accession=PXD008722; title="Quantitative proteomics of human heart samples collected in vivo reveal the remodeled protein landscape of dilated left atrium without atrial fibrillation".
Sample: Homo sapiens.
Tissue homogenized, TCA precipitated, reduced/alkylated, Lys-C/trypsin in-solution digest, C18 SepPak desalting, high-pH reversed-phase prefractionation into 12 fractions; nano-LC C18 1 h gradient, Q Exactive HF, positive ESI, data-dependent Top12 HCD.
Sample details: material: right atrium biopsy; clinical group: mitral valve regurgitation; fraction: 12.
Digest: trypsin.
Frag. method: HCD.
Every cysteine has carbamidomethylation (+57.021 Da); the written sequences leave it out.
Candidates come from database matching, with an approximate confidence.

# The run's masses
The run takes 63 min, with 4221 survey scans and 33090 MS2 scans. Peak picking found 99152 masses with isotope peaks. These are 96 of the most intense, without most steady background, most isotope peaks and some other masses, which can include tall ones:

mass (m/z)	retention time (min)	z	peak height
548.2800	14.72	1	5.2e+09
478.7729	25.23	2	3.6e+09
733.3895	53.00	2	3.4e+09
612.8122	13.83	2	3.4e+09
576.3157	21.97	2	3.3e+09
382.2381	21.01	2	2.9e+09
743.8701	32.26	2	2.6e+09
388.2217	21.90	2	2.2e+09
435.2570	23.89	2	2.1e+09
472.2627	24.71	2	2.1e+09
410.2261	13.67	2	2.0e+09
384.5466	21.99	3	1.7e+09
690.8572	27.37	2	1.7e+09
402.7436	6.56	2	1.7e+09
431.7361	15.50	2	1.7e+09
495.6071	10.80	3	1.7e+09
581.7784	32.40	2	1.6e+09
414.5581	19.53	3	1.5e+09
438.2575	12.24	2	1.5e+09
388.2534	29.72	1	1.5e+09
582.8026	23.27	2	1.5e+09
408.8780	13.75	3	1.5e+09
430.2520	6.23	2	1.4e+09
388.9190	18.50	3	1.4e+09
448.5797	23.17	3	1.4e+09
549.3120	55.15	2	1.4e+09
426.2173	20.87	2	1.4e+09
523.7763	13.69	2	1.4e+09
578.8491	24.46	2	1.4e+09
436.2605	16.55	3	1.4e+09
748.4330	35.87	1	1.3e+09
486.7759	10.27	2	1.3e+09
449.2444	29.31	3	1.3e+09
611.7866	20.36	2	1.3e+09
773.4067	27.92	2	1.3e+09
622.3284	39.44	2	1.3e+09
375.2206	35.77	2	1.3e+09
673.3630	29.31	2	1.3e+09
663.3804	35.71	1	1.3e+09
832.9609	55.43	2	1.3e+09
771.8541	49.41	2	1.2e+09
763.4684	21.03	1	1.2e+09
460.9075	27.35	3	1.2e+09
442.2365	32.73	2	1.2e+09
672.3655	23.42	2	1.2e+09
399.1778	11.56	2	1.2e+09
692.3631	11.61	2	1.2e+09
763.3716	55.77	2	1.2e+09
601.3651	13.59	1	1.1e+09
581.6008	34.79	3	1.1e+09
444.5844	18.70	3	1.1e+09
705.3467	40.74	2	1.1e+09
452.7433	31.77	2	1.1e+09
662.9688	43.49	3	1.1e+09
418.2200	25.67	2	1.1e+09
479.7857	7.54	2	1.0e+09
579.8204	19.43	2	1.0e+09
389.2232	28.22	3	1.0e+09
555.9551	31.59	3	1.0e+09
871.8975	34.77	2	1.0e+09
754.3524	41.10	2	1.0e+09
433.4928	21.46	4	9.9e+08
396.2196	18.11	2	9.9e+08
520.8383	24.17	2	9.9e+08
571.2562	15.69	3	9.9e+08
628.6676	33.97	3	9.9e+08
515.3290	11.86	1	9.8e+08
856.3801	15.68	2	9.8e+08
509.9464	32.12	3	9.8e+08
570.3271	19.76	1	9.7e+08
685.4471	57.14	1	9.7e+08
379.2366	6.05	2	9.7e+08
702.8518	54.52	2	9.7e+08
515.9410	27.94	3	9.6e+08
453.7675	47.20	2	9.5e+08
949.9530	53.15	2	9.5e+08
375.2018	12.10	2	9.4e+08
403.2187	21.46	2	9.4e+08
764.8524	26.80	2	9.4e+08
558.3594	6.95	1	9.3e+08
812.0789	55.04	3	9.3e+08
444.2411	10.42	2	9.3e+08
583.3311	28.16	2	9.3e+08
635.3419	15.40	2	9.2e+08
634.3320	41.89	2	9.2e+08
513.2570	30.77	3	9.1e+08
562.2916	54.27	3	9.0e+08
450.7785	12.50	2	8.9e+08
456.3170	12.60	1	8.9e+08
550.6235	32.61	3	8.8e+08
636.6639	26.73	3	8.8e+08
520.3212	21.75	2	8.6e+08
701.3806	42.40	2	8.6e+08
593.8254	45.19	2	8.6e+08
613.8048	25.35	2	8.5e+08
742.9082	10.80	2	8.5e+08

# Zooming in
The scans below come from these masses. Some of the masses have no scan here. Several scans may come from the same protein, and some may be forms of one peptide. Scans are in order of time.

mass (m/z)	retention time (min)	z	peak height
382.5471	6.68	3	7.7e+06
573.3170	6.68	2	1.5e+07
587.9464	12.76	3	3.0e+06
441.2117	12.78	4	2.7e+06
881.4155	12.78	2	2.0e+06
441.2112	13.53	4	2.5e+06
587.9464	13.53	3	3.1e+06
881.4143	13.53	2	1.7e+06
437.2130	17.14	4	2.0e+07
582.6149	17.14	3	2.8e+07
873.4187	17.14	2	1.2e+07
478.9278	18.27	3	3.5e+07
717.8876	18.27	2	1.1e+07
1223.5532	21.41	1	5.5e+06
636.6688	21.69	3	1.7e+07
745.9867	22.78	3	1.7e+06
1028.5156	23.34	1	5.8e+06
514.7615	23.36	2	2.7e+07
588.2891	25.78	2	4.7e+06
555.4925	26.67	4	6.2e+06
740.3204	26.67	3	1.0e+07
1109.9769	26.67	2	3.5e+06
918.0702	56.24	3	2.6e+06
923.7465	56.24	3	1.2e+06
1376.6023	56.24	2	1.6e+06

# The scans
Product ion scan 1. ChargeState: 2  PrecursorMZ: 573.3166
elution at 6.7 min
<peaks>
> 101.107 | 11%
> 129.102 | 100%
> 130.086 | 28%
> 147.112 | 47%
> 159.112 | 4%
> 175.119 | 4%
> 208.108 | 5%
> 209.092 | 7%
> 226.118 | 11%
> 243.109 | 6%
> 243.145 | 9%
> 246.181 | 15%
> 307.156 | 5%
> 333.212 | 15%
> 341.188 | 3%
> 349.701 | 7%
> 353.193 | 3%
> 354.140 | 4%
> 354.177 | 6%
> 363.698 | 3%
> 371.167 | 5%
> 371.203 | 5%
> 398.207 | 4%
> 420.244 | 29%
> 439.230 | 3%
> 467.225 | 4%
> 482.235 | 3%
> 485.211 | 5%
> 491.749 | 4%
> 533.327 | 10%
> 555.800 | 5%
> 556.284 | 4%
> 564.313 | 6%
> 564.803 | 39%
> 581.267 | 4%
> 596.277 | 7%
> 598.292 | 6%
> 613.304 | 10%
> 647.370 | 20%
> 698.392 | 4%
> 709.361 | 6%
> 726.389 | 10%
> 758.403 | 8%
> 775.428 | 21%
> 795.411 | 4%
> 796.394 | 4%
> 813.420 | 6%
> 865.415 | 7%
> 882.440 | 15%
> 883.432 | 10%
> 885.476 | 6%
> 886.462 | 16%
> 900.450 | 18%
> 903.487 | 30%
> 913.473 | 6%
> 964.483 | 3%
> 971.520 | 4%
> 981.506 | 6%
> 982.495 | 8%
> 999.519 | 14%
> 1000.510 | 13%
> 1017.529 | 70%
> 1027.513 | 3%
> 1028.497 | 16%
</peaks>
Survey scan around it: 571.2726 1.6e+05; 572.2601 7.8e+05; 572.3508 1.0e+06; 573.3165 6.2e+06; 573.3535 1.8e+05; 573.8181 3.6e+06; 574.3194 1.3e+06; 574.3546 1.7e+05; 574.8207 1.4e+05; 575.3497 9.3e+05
Best candidate: KNQQNISSVK - firm, 99%
From: Nebulette (NEBL, O76041)
What each peak is:
y1-H2O	129.10
y9	1017.53
y1	147.11
p-NH3^2	564.80
y8	903.49
y4	420.24
y1-NH3	130.09
y7	775.43
y6	647.37
b8	900.45
y8-NH3	886.46
y3	333.21
b8-H2O	882.44
y2	246.18
b9	999.52
y9-NH3	1000.51
b2-NH3	226.12
a1	101.11
b5	613.30
b8-NH3	883.43
y5	533.33
b6	726.39
b2	243.15
b9-NH3	982.50
y7-NH3	758.40
b5-NH3	596.28
p-H2O^2	564.31
b7	813.42
b3-NH3	354.18
b6-NH3	709.36
int NQ	243.11
b9-H2O	981.51
y8-H2O	885.48
int NQQ	371.17
int NQQN	485.21
b3	371.20
b5^2	307.16
b7-H2O^2	398.21
a6	698.39
b7-H2O	795.41
a9	971.52
b7-NH3	796.39
b9-NH3^2	491.75
b6^2	363.70
b3-H2O	353.19
b4-NH3	482.24

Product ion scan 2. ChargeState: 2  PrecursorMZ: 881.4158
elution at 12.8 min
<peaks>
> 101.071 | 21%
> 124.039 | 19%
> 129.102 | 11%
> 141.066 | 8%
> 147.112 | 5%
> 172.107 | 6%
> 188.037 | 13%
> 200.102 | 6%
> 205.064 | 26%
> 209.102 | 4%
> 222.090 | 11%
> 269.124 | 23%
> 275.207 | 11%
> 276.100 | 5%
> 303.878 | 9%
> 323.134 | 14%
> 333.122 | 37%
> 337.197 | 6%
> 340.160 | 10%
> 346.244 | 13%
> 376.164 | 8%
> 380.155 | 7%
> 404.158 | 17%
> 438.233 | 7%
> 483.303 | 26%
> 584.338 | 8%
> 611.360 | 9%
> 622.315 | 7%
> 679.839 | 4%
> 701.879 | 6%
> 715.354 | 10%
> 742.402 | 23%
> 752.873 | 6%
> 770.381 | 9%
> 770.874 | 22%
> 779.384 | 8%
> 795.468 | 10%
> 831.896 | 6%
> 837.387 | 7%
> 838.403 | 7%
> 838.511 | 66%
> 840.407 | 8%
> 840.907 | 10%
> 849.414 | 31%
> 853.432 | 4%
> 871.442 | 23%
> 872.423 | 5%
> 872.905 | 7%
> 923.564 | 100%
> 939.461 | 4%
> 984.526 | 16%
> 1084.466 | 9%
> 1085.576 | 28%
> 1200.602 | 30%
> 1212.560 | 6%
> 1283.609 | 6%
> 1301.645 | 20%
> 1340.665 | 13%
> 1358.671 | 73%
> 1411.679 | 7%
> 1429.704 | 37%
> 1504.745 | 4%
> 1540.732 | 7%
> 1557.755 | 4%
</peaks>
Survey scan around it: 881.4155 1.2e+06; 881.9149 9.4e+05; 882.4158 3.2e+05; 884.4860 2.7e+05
Best candidate: GM(ox)QAGTDTLEMQHAKK - firm, 99%
From: Nebulette (NEBL, O76041)
What each peak is:
y12	1358.67
y13	1429.70
b3	333.12
p-CH4SO^2	849.41
y10	1200.60
y9	1085.58
b2	205.06
y4	483.30
b3-CH4SO	269.12
y7	871.44
y6	742.40
y14-NH3^2	770.87
immonium Q	101.07
y11	1301.65
b4	404.16
y8	984.53
y12-H2O	1340.67
y3	346.24
y1-H2O	129.10
y2	275.21
b4-CH4SO	340.16
y13^2	715.35
y14-H2O^2	770.38
y5	611.36
a4	376.16
y14^2	779.38
b2-CH4SO	141.07
p-NH3^2	872.91
y14-NH3	1540.73
int QA	200.10
int HAK	337.20
int QA-CO	172.11
y1	147.11
int M(ox)Q	276.10
y12^2	679.84
y14	1557.76
y7-H2O	853.43
int HA	209.10

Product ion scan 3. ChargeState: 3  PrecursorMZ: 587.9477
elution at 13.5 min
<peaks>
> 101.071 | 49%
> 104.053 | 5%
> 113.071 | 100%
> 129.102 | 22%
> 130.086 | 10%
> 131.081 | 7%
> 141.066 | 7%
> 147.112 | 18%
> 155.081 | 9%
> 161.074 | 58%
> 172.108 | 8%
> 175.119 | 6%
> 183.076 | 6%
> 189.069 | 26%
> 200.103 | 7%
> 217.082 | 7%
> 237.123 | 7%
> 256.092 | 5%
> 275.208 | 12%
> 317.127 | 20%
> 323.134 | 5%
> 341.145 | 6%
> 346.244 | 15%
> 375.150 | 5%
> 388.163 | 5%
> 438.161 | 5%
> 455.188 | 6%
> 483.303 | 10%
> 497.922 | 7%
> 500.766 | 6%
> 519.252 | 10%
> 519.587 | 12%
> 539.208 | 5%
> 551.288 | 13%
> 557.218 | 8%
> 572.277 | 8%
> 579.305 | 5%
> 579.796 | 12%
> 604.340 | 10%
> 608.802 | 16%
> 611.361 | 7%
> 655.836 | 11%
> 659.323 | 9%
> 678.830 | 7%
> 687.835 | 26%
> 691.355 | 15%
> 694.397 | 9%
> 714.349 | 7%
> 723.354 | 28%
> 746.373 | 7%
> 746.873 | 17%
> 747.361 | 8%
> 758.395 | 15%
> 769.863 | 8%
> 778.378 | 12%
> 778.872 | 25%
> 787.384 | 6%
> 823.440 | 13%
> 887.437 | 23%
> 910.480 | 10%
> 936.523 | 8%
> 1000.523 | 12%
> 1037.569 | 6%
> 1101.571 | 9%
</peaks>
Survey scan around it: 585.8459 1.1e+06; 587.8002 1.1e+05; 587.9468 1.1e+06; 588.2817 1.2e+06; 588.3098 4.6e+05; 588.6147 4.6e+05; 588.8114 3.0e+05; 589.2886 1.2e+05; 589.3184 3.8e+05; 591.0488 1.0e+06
The same neutral mass as scan 2, at another charge. A modification may sit on another residue here, which would move the fragments between the two sites. The peaks in common include that scan's y1, y2, y3, y4 and y5.
Best candidate: GMQAGTDTLEM(ox)QHAKK - firm, 99%
From: Nebulette (NEBL, O76041)
What each peak is:
a2	161.07
immonium Q	101.07
y13^2	723.35
b2	189.07
y12^2	687.84
y14-NH3^2	778.87
y7	887.44
y1-H2O	129.10
b3	317.13
y1	147.11
y10^2	608.80
y3	346.24
y6	758.40
y13-CH4SO^2	691.36
y7-CH4SO	823.44
y9^2	551.29
y2	275.21
y8	1000.52
y14-H2O^2	778.38
y12-CH4SO^2	655.84
y4	483.30
y1-NH3	130.09
y6-CH4SO	694.40
y9	1101.57
y11^2	659.32
int QA-CO	172.11
y8-CH4SO	936.52
int QA	200.10
y13-H2O^2	714.35
y5	611.36
y12-H2O^2	678.83
int TD	217.08
y9-CH4SO	1037.57
y14^2	787.38
y8^2	500.77
immonium M	104.05
int GTDT	375.15
b4	388.16

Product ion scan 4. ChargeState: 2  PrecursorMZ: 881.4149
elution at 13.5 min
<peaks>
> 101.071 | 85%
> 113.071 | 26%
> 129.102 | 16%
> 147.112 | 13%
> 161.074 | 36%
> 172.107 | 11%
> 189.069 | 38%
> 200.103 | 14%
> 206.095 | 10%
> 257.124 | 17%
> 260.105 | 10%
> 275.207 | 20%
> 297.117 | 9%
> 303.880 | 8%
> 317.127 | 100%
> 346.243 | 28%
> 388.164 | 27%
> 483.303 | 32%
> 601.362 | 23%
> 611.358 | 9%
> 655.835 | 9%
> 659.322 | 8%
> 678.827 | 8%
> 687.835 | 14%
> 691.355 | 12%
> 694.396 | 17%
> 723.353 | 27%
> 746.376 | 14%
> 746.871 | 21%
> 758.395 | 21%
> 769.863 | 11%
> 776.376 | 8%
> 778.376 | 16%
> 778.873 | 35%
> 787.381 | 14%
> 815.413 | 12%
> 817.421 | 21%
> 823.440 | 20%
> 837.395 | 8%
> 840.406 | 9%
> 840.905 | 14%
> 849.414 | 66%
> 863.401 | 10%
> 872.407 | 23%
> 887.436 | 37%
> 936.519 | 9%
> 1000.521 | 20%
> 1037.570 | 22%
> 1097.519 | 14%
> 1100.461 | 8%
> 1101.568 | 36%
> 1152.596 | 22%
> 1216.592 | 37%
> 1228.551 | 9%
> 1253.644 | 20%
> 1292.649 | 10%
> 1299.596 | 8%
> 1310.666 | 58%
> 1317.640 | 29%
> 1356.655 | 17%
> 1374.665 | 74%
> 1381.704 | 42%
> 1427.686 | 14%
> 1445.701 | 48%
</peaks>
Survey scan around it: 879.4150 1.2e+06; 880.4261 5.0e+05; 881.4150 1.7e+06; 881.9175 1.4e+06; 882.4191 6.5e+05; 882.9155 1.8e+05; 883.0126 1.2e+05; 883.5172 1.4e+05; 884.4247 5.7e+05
Same precursor as scan 2. A modification may sit on another residue here, which would move the fragments between the two sites. The peaks in common include that scan's y1, y2, y3, y4 and y5.
Best candidate: GMQAGTDTLEM(ox)QHAKK - firm, 99%
From: Nebulette (NEBL, O76041)
What each peak is:
b3	317.13
immonium Q	101.07
y12	1374.67
p-CH4SO^2	849.41
y12-CH4SO	1310.67
y13	1445.70
y13-CH4SO	1381.70
b2	189.07
y10	1216.59
y7	887.44
y9	1101.57
a2	161.07
y14-NH3^2	778.87
y4	483.30
y11	1317.64
y3	346.24
b4	388.16
y13^2	723.35
p-H2O^2	872.41
y10-CH4SO	1152.60
y9-CH4SO	1037.57
y6	758.40
y8	1000.52
y2	275.21
y7-CH4SO	823.44
y11-CH4SO	1253.64
y12-H2O	1356.66
int QAG	257.12
y6-CH4SO	694.40
y1-H2O	129.10
y14-H2O^2	778.38
int QA	200.10
y12^2	687.84
y14^2	787.38
y13-H2O	1427.69
y1	147.11
y13-CH4SO^2	691.36
int QA-CO	172.11
int MQ	260.11
y5	611.36
y12-CH4SO^2	655.84
y8-CH4SO	936.52
y12-H2O^2	678.83
y11^2	659.32

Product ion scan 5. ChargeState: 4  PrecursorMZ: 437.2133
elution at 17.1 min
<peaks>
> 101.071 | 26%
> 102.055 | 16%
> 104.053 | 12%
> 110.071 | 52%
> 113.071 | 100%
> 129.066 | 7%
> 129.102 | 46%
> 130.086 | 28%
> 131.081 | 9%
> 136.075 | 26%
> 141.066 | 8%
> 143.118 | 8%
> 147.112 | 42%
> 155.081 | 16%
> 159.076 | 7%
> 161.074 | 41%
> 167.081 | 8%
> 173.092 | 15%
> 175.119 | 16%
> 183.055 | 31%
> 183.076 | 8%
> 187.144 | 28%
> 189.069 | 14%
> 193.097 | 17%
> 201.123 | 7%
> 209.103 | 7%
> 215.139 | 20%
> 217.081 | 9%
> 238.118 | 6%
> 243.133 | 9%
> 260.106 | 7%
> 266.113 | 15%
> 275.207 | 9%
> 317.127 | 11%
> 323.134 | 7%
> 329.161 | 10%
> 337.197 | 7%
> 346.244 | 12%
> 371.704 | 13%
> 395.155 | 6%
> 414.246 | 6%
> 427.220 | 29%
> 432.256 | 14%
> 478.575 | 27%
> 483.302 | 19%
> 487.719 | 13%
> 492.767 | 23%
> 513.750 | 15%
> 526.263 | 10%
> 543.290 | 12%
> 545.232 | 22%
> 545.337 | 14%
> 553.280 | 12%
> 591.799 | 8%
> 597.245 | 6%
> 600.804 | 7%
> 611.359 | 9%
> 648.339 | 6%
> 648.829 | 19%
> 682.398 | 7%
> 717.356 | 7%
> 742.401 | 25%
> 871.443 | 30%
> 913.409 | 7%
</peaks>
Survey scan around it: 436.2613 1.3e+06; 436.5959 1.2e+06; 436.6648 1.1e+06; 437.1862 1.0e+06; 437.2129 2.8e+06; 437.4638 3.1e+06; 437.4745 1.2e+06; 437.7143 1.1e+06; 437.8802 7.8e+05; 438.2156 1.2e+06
Relative to scan 4, the neutral mass is about 15.99 Da lighter. Recurring here: that scan's b2, b3, y1, y2, y3, y4 and y5. Shifted by that mass: scan 4's y6 to 742.40, y7 to 871.44.
Best candidate: GMQAGTDTLEMQHAKK - firm, 99%
From: Nebulette (NEBL, O76041)
What each peak is:
immonium H	110.07
y1-H2O	129.10
y1	147.11
a2	161.07
y7	871.44
y7-H2O^2	427.22
y1-NH3	130.09
immonium Q	101.07
y6	742.40
y8^2	492.77
y4	483.30
immonium E	102.06
b2	189.07
y6^2	371.70
immonium M	104.05
y9^2	543.29
y3	346.24
b3	317.13
y5	611.36
y2	275.21
y10-H2O^2	591.80
y10^2	600.80
int HAK	337.20

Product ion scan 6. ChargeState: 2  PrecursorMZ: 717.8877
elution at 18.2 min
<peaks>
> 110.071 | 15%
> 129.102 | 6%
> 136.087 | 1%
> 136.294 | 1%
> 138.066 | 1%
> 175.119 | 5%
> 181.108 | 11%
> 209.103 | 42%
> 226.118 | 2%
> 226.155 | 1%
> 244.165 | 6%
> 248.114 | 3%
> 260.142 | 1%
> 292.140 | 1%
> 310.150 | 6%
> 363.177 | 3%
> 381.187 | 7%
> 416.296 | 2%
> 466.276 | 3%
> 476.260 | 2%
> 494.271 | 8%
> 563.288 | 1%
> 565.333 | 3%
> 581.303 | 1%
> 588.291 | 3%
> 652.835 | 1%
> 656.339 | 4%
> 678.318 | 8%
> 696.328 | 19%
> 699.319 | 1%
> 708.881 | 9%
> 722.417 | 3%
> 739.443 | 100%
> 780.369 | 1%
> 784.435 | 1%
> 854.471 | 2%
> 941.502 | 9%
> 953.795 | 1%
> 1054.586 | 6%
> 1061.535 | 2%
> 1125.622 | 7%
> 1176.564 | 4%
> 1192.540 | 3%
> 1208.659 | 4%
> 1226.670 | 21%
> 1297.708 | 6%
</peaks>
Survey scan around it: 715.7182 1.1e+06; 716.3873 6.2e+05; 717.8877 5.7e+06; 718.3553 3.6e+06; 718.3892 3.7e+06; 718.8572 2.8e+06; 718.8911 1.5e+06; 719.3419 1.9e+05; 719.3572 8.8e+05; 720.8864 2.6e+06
Best candidate: HATAISDPPELKR - firm, 99%
From: Nebulette (NEBL, O76041)
What each peak is:
y6	739.44
b2	209.10
y11	1226.67
b7	696.33
immonium H	110.07
a2	181.11
p-H2O^2	708.88
y8	941.50
b5	494.27
b7-H2O	678.32
b4	381.19
y10	1125.62
y12	1297.71
y9	1054.59
b3	310.15
y1	175.12
y11-H2O	1208.66
y6-NH3	722.42
a5	466.28
int PPELK	565.33
b4-H2O	363.18
b5-H2O	476.26
y3	416.30
y7	854.47
b3-H2O	292.14
b6-H2O	563.29
b6	581.30

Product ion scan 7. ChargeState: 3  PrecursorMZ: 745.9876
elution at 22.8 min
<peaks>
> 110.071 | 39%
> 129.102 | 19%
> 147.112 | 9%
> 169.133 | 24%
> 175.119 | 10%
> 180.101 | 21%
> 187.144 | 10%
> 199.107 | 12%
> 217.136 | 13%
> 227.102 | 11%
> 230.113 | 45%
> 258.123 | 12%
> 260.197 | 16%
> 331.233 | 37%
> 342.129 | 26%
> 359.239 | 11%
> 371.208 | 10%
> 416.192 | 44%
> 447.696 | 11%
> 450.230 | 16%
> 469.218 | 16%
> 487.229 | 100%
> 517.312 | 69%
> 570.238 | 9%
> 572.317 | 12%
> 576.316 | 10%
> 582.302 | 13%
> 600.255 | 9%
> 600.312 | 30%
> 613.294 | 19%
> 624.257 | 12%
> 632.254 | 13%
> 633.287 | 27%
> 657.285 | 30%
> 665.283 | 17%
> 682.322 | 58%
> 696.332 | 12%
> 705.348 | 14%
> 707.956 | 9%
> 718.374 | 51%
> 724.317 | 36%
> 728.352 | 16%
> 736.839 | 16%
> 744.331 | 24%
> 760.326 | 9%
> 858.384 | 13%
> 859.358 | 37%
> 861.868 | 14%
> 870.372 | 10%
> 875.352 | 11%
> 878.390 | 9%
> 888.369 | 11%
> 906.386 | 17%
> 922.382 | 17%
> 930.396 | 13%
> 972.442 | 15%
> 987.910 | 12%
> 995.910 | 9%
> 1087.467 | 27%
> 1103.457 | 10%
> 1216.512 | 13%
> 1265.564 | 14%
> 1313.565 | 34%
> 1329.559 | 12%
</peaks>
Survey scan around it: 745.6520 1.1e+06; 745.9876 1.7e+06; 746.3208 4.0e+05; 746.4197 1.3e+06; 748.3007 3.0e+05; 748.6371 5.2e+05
Best candidate: LM(ox)DHGQSHPEDIDMYSTRS with an M+1 precursor - firm, 99%
From: MICOS complex subunit MIC27 (APOOL, Q6UXV4)
What each peak is:
immonium H	110.07
y7	859.36
p-CH4SO^3	724.32
y11	1313.57
y11^2	657.29
y9	1087.47
int PED	342.13
y6	744.33
y5	613.29
b8	922.38
y4	450.23
y8	972.44
y15^2	861.87
y10	1216.51
b8-CH4SO	858.38
y16^2	930.40
b11^2	632.25
y17^2	987.91
y18^3	707.96
y13-H2O^2	760.33
b5	570.24

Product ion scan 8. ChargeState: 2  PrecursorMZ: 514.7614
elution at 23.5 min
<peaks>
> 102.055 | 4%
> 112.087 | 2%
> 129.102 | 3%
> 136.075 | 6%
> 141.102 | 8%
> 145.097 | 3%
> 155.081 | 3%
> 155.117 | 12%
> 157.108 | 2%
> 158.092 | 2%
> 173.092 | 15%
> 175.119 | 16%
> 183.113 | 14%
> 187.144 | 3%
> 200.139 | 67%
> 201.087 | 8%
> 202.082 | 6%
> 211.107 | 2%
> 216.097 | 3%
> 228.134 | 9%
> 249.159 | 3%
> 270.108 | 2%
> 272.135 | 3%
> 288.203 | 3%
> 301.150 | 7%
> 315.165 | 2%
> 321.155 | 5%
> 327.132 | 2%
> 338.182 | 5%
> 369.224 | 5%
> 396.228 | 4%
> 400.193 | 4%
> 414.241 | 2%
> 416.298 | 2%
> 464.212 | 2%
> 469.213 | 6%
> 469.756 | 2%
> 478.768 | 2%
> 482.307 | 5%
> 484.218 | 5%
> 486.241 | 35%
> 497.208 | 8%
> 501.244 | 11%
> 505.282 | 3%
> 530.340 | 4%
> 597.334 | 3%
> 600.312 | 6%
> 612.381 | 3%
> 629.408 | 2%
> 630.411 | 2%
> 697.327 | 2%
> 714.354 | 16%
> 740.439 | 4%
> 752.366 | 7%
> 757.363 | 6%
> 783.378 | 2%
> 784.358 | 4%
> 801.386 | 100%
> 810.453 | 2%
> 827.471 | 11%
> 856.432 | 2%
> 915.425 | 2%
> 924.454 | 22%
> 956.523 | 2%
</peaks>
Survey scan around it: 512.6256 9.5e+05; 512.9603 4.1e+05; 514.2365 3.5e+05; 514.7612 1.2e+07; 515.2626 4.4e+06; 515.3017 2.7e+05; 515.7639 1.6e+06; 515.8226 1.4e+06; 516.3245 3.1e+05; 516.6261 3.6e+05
Best candidate: NISNVYYR - firm, 99%
From: Nebulette (NEBL, O76041)
What each peak is:
y6	801.39
a2	200.14
y1	175.12
y5	714.35
y3	501.24
b2	228.13
int SNV	301.15
immonium Y	136.08
y4	600.31
int SN	202.08
y3-NH3	484.22
y2-NH3	321.16
y2	338.18
y6-NH3	784.36
b2-NH3	211.11
immonium R-NH3	112.09
y6-H2O	783.38
y1-NH3	158.09
y5-NH3	697.33
y1-H2O	157.11
b3	315.17
int YY	327.13
int SNVY	464.21

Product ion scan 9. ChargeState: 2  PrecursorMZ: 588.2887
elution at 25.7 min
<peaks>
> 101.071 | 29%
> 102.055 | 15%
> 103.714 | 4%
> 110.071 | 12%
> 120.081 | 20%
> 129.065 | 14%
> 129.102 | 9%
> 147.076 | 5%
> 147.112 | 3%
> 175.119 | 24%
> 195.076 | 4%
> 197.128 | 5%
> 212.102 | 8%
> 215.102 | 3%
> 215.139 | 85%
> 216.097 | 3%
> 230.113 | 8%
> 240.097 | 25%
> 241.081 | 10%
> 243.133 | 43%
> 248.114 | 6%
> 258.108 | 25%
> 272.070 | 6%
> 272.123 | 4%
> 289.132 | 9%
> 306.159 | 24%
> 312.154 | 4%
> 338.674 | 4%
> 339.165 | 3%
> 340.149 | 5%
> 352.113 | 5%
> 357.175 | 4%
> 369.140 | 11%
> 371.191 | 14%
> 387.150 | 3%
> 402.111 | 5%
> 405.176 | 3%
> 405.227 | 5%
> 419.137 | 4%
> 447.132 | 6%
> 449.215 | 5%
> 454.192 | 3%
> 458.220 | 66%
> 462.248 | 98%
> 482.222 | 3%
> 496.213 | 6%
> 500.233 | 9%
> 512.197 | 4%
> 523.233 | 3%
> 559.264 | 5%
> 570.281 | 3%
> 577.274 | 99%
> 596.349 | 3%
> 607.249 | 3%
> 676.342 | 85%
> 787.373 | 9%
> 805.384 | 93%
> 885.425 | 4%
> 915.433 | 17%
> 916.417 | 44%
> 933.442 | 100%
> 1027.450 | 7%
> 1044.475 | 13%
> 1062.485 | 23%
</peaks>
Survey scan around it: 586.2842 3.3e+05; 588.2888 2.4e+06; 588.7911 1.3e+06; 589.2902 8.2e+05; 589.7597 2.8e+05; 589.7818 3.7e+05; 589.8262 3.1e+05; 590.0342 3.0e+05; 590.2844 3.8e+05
Best candidate: LEQEVDGVMR - firm, 99%
From: Voltage-dependent calcium channel subunit alpha-2/delta-2 (CACNA2D2, Q9NY47)
What each peak is:
y8	933.44
y5	577.27
y4	462.25
y7	805.38
a2	215.14
y6	676.34
y8-H2O^2	458.22
y8-NH3	916.42
b2	243.13
immonium Q	101.07
int EQ-H2O	240.10
int EQ	258.11
y1	175.12
y2	306.16
y9	1062.49
y8-H2O	915.43
immonium E	102.06
b3	371.19
y9-H2O	1044.48
int EQE-H2O	369.14
y7-H2O	787.37
b4	500.23
y2-NH3	289.13
int EQ-CO	230.11
y3	405.23
y5-H2O	559.26
y6^2	338.67
int VDG	272.12
int QEV	357.18
int EQE	387.15
int VD	215.10
int QEV-H2O	339.17
y9-NH3^2	523.23
b4-H2O	482.22

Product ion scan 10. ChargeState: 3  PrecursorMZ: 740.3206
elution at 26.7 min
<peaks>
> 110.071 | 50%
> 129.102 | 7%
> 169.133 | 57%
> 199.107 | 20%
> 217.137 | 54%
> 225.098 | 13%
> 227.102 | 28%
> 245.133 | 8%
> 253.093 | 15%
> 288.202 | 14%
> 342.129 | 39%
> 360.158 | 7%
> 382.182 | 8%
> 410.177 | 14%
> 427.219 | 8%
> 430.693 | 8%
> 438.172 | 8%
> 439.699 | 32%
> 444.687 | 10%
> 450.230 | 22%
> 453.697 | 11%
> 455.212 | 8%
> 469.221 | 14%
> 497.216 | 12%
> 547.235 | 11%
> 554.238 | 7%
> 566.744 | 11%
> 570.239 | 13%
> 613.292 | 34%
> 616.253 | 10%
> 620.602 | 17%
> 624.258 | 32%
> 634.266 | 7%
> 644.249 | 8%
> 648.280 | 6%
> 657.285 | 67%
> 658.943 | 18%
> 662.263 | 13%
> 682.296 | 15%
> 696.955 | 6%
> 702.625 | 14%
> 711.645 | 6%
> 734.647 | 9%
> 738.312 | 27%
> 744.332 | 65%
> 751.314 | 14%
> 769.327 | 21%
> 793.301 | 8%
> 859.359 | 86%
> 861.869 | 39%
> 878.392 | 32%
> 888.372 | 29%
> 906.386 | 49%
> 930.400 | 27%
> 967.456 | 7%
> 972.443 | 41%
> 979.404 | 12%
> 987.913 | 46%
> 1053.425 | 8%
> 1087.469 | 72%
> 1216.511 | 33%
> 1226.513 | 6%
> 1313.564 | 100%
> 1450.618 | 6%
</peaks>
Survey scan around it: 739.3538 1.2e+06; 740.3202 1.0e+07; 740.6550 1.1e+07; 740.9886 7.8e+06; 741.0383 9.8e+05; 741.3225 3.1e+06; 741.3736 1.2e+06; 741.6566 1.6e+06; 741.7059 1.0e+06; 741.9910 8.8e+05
Best candidate: LMDHGQSHPEDIDMYSTRS - firm, 99%
From: MICOS complex subunit MIC27 (APOOL, Q6UXV4)
What each peak is:
y11	1313.56
y7	859.36
y9	1087.47
y11^2	657.29
y6	744.33
a2	217.14
immonium H	110.07
b8	906.39
y17^2	987.91
y8	972.44
y15^2	861.87
int PED	342.13
y5	613.29
y10	1216.51
b11^2	624.26
a8	878.39
b8-H2O	888.37
int PE	227.10
y16^2	930.40
b13^2	738.31
y4	450.23
b7	769.33
int PE-CO	199.11
y17^3	658.94
y16^3	620.60
int DH	253.09
b6	682.30
a4	469.22
int HGQS	410.18
b7-H2O	751.31
y18^3	702.63
int PEDID	570.24
int SH	225.10
b17^2	979.40
b4	497.22
b10^2	566.74
b8^2	453.70
b8-H2O^2	444.69
p-NH3^3	734.65
b2	245.13
y18^2	1053.43
int PEDI	455.21
int DHGQ	438.17
b3	360.16
b5	554.24
y12	1450.62
y11-H2O^2	648.28

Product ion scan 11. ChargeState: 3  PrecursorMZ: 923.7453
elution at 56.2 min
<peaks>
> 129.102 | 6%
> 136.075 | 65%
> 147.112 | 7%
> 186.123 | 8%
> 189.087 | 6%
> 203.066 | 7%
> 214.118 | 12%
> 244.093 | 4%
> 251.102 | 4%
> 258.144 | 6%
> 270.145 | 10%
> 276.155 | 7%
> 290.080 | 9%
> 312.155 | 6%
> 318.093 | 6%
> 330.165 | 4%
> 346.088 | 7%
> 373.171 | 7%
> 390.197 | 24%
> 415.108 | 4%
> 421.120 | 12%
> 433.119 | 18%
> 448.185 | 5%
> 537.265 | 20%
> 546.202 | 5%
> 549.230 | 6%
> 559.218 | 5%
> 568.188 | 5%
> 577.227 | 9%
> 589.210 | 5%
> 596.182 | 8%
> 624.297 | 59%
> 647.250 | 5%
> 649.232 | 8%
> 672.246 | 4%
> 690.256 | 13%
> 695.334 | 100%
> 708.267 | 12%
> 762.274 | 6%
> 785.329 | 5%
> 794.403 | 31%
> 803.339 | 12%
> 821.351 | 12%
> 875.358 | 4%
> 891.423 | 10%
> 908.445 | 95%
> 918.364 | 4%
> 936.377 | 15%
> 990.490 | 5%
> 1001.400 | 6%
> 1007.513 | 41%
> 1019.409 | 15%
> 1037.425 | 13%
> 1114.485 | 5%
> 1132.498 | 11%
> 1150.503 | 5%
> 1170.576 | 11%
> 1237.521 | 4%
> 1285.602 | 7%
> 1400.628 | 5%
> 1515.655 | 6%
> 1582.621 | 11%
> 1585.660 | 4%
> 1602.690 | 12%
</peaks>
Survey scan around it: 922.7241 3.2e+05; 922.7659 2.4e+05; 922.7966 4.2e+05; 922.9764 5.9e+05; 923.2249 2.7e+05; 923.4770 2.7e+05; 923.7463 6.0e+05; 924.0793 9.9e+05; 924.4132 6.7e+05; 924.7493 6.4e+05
Best candidate: TSVCEM(ox)LDTLSDDDYVNVASFNEK with an M+1 precursor - good, 90%
From: Voltage-dependent calcium channel subunit alpha-2/delta-2 (CACNA2D2, Q9NY47)
What each peak is:
y6	695.33
y8	908.45
immonium Y	136.08
y5	624.30
y9	1007.51
y7	794.40
y3	390.20
y4	537.27
int SDDD	433.12
int VN	214.12
y14	1602.69
y10	1170.58
b3-H2O	270.15
y8-NH3	891.42
int CE	290.08
b5	577.23
int VN-CO	186.12
y11	1285.60
y2	276.16
y3-NH3	373.17
y1	147.11
int SD	203.07
int DDD	346.09
y13	1515.66
y2-H2O	258.14
int SDD	318.09
y1-H2O	129.10
a5	549.23
int LDT-H2O	312.16
b2	189.09
b4	448.19
b5-H2O	559.22
y12	1400.63
y9-NH3	990.49
int NE	244.09
int LDT	330.17
y14-NH3	1585.66

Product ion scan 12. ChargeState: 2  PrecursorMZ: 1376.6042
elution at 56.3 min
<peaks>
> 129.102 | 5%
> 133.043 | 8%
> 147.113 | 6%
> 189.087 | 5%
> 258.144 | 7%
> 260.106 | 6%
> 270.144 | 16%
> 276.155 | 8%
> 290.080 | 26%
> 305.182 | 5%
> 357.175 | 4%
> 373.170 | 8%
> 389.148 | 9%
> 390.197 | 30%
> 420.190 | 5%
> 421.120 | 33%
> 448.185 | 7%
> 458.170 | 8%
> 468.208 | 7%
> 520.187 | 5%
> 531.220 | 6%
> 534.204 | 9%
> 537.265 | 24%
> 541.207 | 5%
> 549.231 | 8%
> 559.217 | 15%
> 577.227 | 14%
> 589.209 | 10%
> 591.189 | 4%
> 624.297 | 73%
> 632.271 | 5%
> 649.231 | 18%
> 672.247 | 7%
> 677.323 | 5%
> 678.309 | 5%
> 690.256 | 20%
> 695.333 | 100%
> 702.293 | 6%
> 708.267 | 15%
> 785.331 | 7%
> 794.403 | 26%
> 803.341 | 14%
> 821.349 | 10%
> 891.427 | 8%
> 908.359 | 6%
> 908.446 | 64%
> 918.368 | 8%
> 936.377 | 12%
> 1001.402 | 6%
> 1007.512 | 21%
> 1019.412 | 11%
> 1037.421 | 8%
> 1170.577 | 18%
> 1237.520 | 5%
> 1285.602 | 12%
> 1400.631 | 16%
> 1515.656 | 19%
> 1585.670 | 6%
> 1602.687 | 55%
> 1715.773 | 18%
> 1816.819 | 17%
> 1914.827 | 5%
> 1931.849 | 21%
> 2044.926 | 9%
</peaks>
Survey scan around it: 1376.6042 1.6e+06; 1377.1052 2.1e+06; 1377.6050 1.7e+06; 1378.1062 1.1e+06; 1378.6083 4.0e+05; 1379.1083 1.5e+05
Best candidate: TSVCEMLDTLSDDDYVNVASFNEK - firm, 99%
From: Voltage-dependent calcium channel subunit alpha-2/delta-2 (CACNA2D2, Q9NY47)
What each peak is:
y6	695.33
y5	624.30
y8	908.45
y14	1602.69
int CEM	421.12
y3	390.20
int CE	290.08
y7	794.40
y4	537.27
y17	1931.85
y9	1007.51
b6-H2O	690.26
y13	1515.66
y15	1715.77
y10	1170.58
y16	1816.82
b3-H2O	270.14
y12	1400.63
b5-H2O	559.22
b6	708.27
b5	577.23
b7-H2O	803.34
b8	936.38
y11	1285.60
b9-H2O	1019.41
b7	821.35
int VCE	389.15
y18	2044.93
int CEML	534.20
immonium C(cam)	133.04
y3-NH3	373.17
a5	549.23
y2	276.16
y8-NH3	891.43
b9	1037.42
b8-H2O	918.37
b4	448.19
y2-H2O	258.14
int VC	260.11
y14-NH3	1585.67
y1	147.11
a4	420.19
y6-NH3	678.31
y1-H2O	129.10
int VCEM	520.19
b2	189.09
y6-H2O	677.32
y17-NH3	1914.83

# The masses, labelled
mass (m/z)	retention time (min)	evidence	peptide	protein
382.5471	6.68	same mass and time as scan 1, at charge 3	KNQQNISSVK	NEBL
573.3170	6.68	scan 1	KNQQNISSVK	NEBL
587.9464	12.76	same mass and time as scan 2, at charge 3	GM(ox)QAGTDTLEMQHAKK	NEBL
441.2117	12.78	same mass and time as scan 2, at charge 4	GM(ox)QAGTDTLEMQHAKK	NEBL
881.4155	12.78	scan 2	GM(ox)QAGTDTLEMQHAKK	NEBL
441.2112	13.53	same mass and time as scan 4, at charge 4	GMQAGTDTLEM(ox)QHAKK	NEBL
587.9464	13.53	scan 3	GMQAGTDTLEM(ox)QHAKK	NEBL
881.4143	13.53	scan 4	GMQAGTDTLEM(ox)QHAKK	NEBL
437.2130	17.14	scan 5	GMQAGTDTLEMQHAKK	NEBL
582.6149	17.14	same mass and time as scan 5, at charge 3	GMQAGTDTLEMQHAKK	NEBL
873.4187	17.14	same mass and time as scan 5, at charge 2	GMQAGTDTLEMQHAKK	NEBL
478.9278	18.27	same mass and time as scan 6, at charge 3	HATAISDPPELKR	NEBL
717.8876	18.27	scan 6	HATAISDPPELKR	NEBL
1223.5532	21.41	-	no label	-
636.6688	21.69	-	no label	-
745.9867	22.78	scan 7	LM(ox)DHGQSHPEDIDMYSTRS with an M+1 precursor	APOOL
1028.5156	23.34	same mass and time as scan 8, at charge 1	NISNVYYR	NEBL
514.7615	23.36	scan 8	NISNVYYR	NEBL
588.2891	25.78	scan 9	LEQEVDGVMR	CACNA2D2
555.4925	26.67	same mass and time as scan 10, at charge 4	LMDHGQSHPEDIDMYSTRS	APOOL
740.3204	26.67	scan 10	LMDHGQSHPEDIDMYSTRS	APOOL
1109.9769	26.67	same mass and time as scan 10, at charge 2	LMDHGQSHPEDIDMYSTRS	APOOL
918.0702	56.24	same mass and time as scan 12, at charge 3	TSVCEMLDTLSDDDYVNVASFNEK	CACNA2D2
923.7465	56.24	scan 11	TSVCEM(ox)LDTLSDDDYVNVASFNEK with an M+1 precursor	CACNA2D2
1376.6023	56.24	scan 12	TSVCEMLDTLSDDDYVNVASFNEK	CACNA2D2

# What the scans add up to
- Scans 1, 2, 3, 4, 5, 6 and 8: 4 peptides of Nebulette (NEBL, O76041). These scans cover residues 461-476, 616-625, 632-644 and 713-720 of its 1014 residues.
- Scans 9, 11 and 12: 2 peptides of Voltage-dependent calcium channel subunit alpha-2/delta-2 (CACNA2D2, Q9NY47). These scans cover residues 77-86 and 312-335 of its 1150 residues.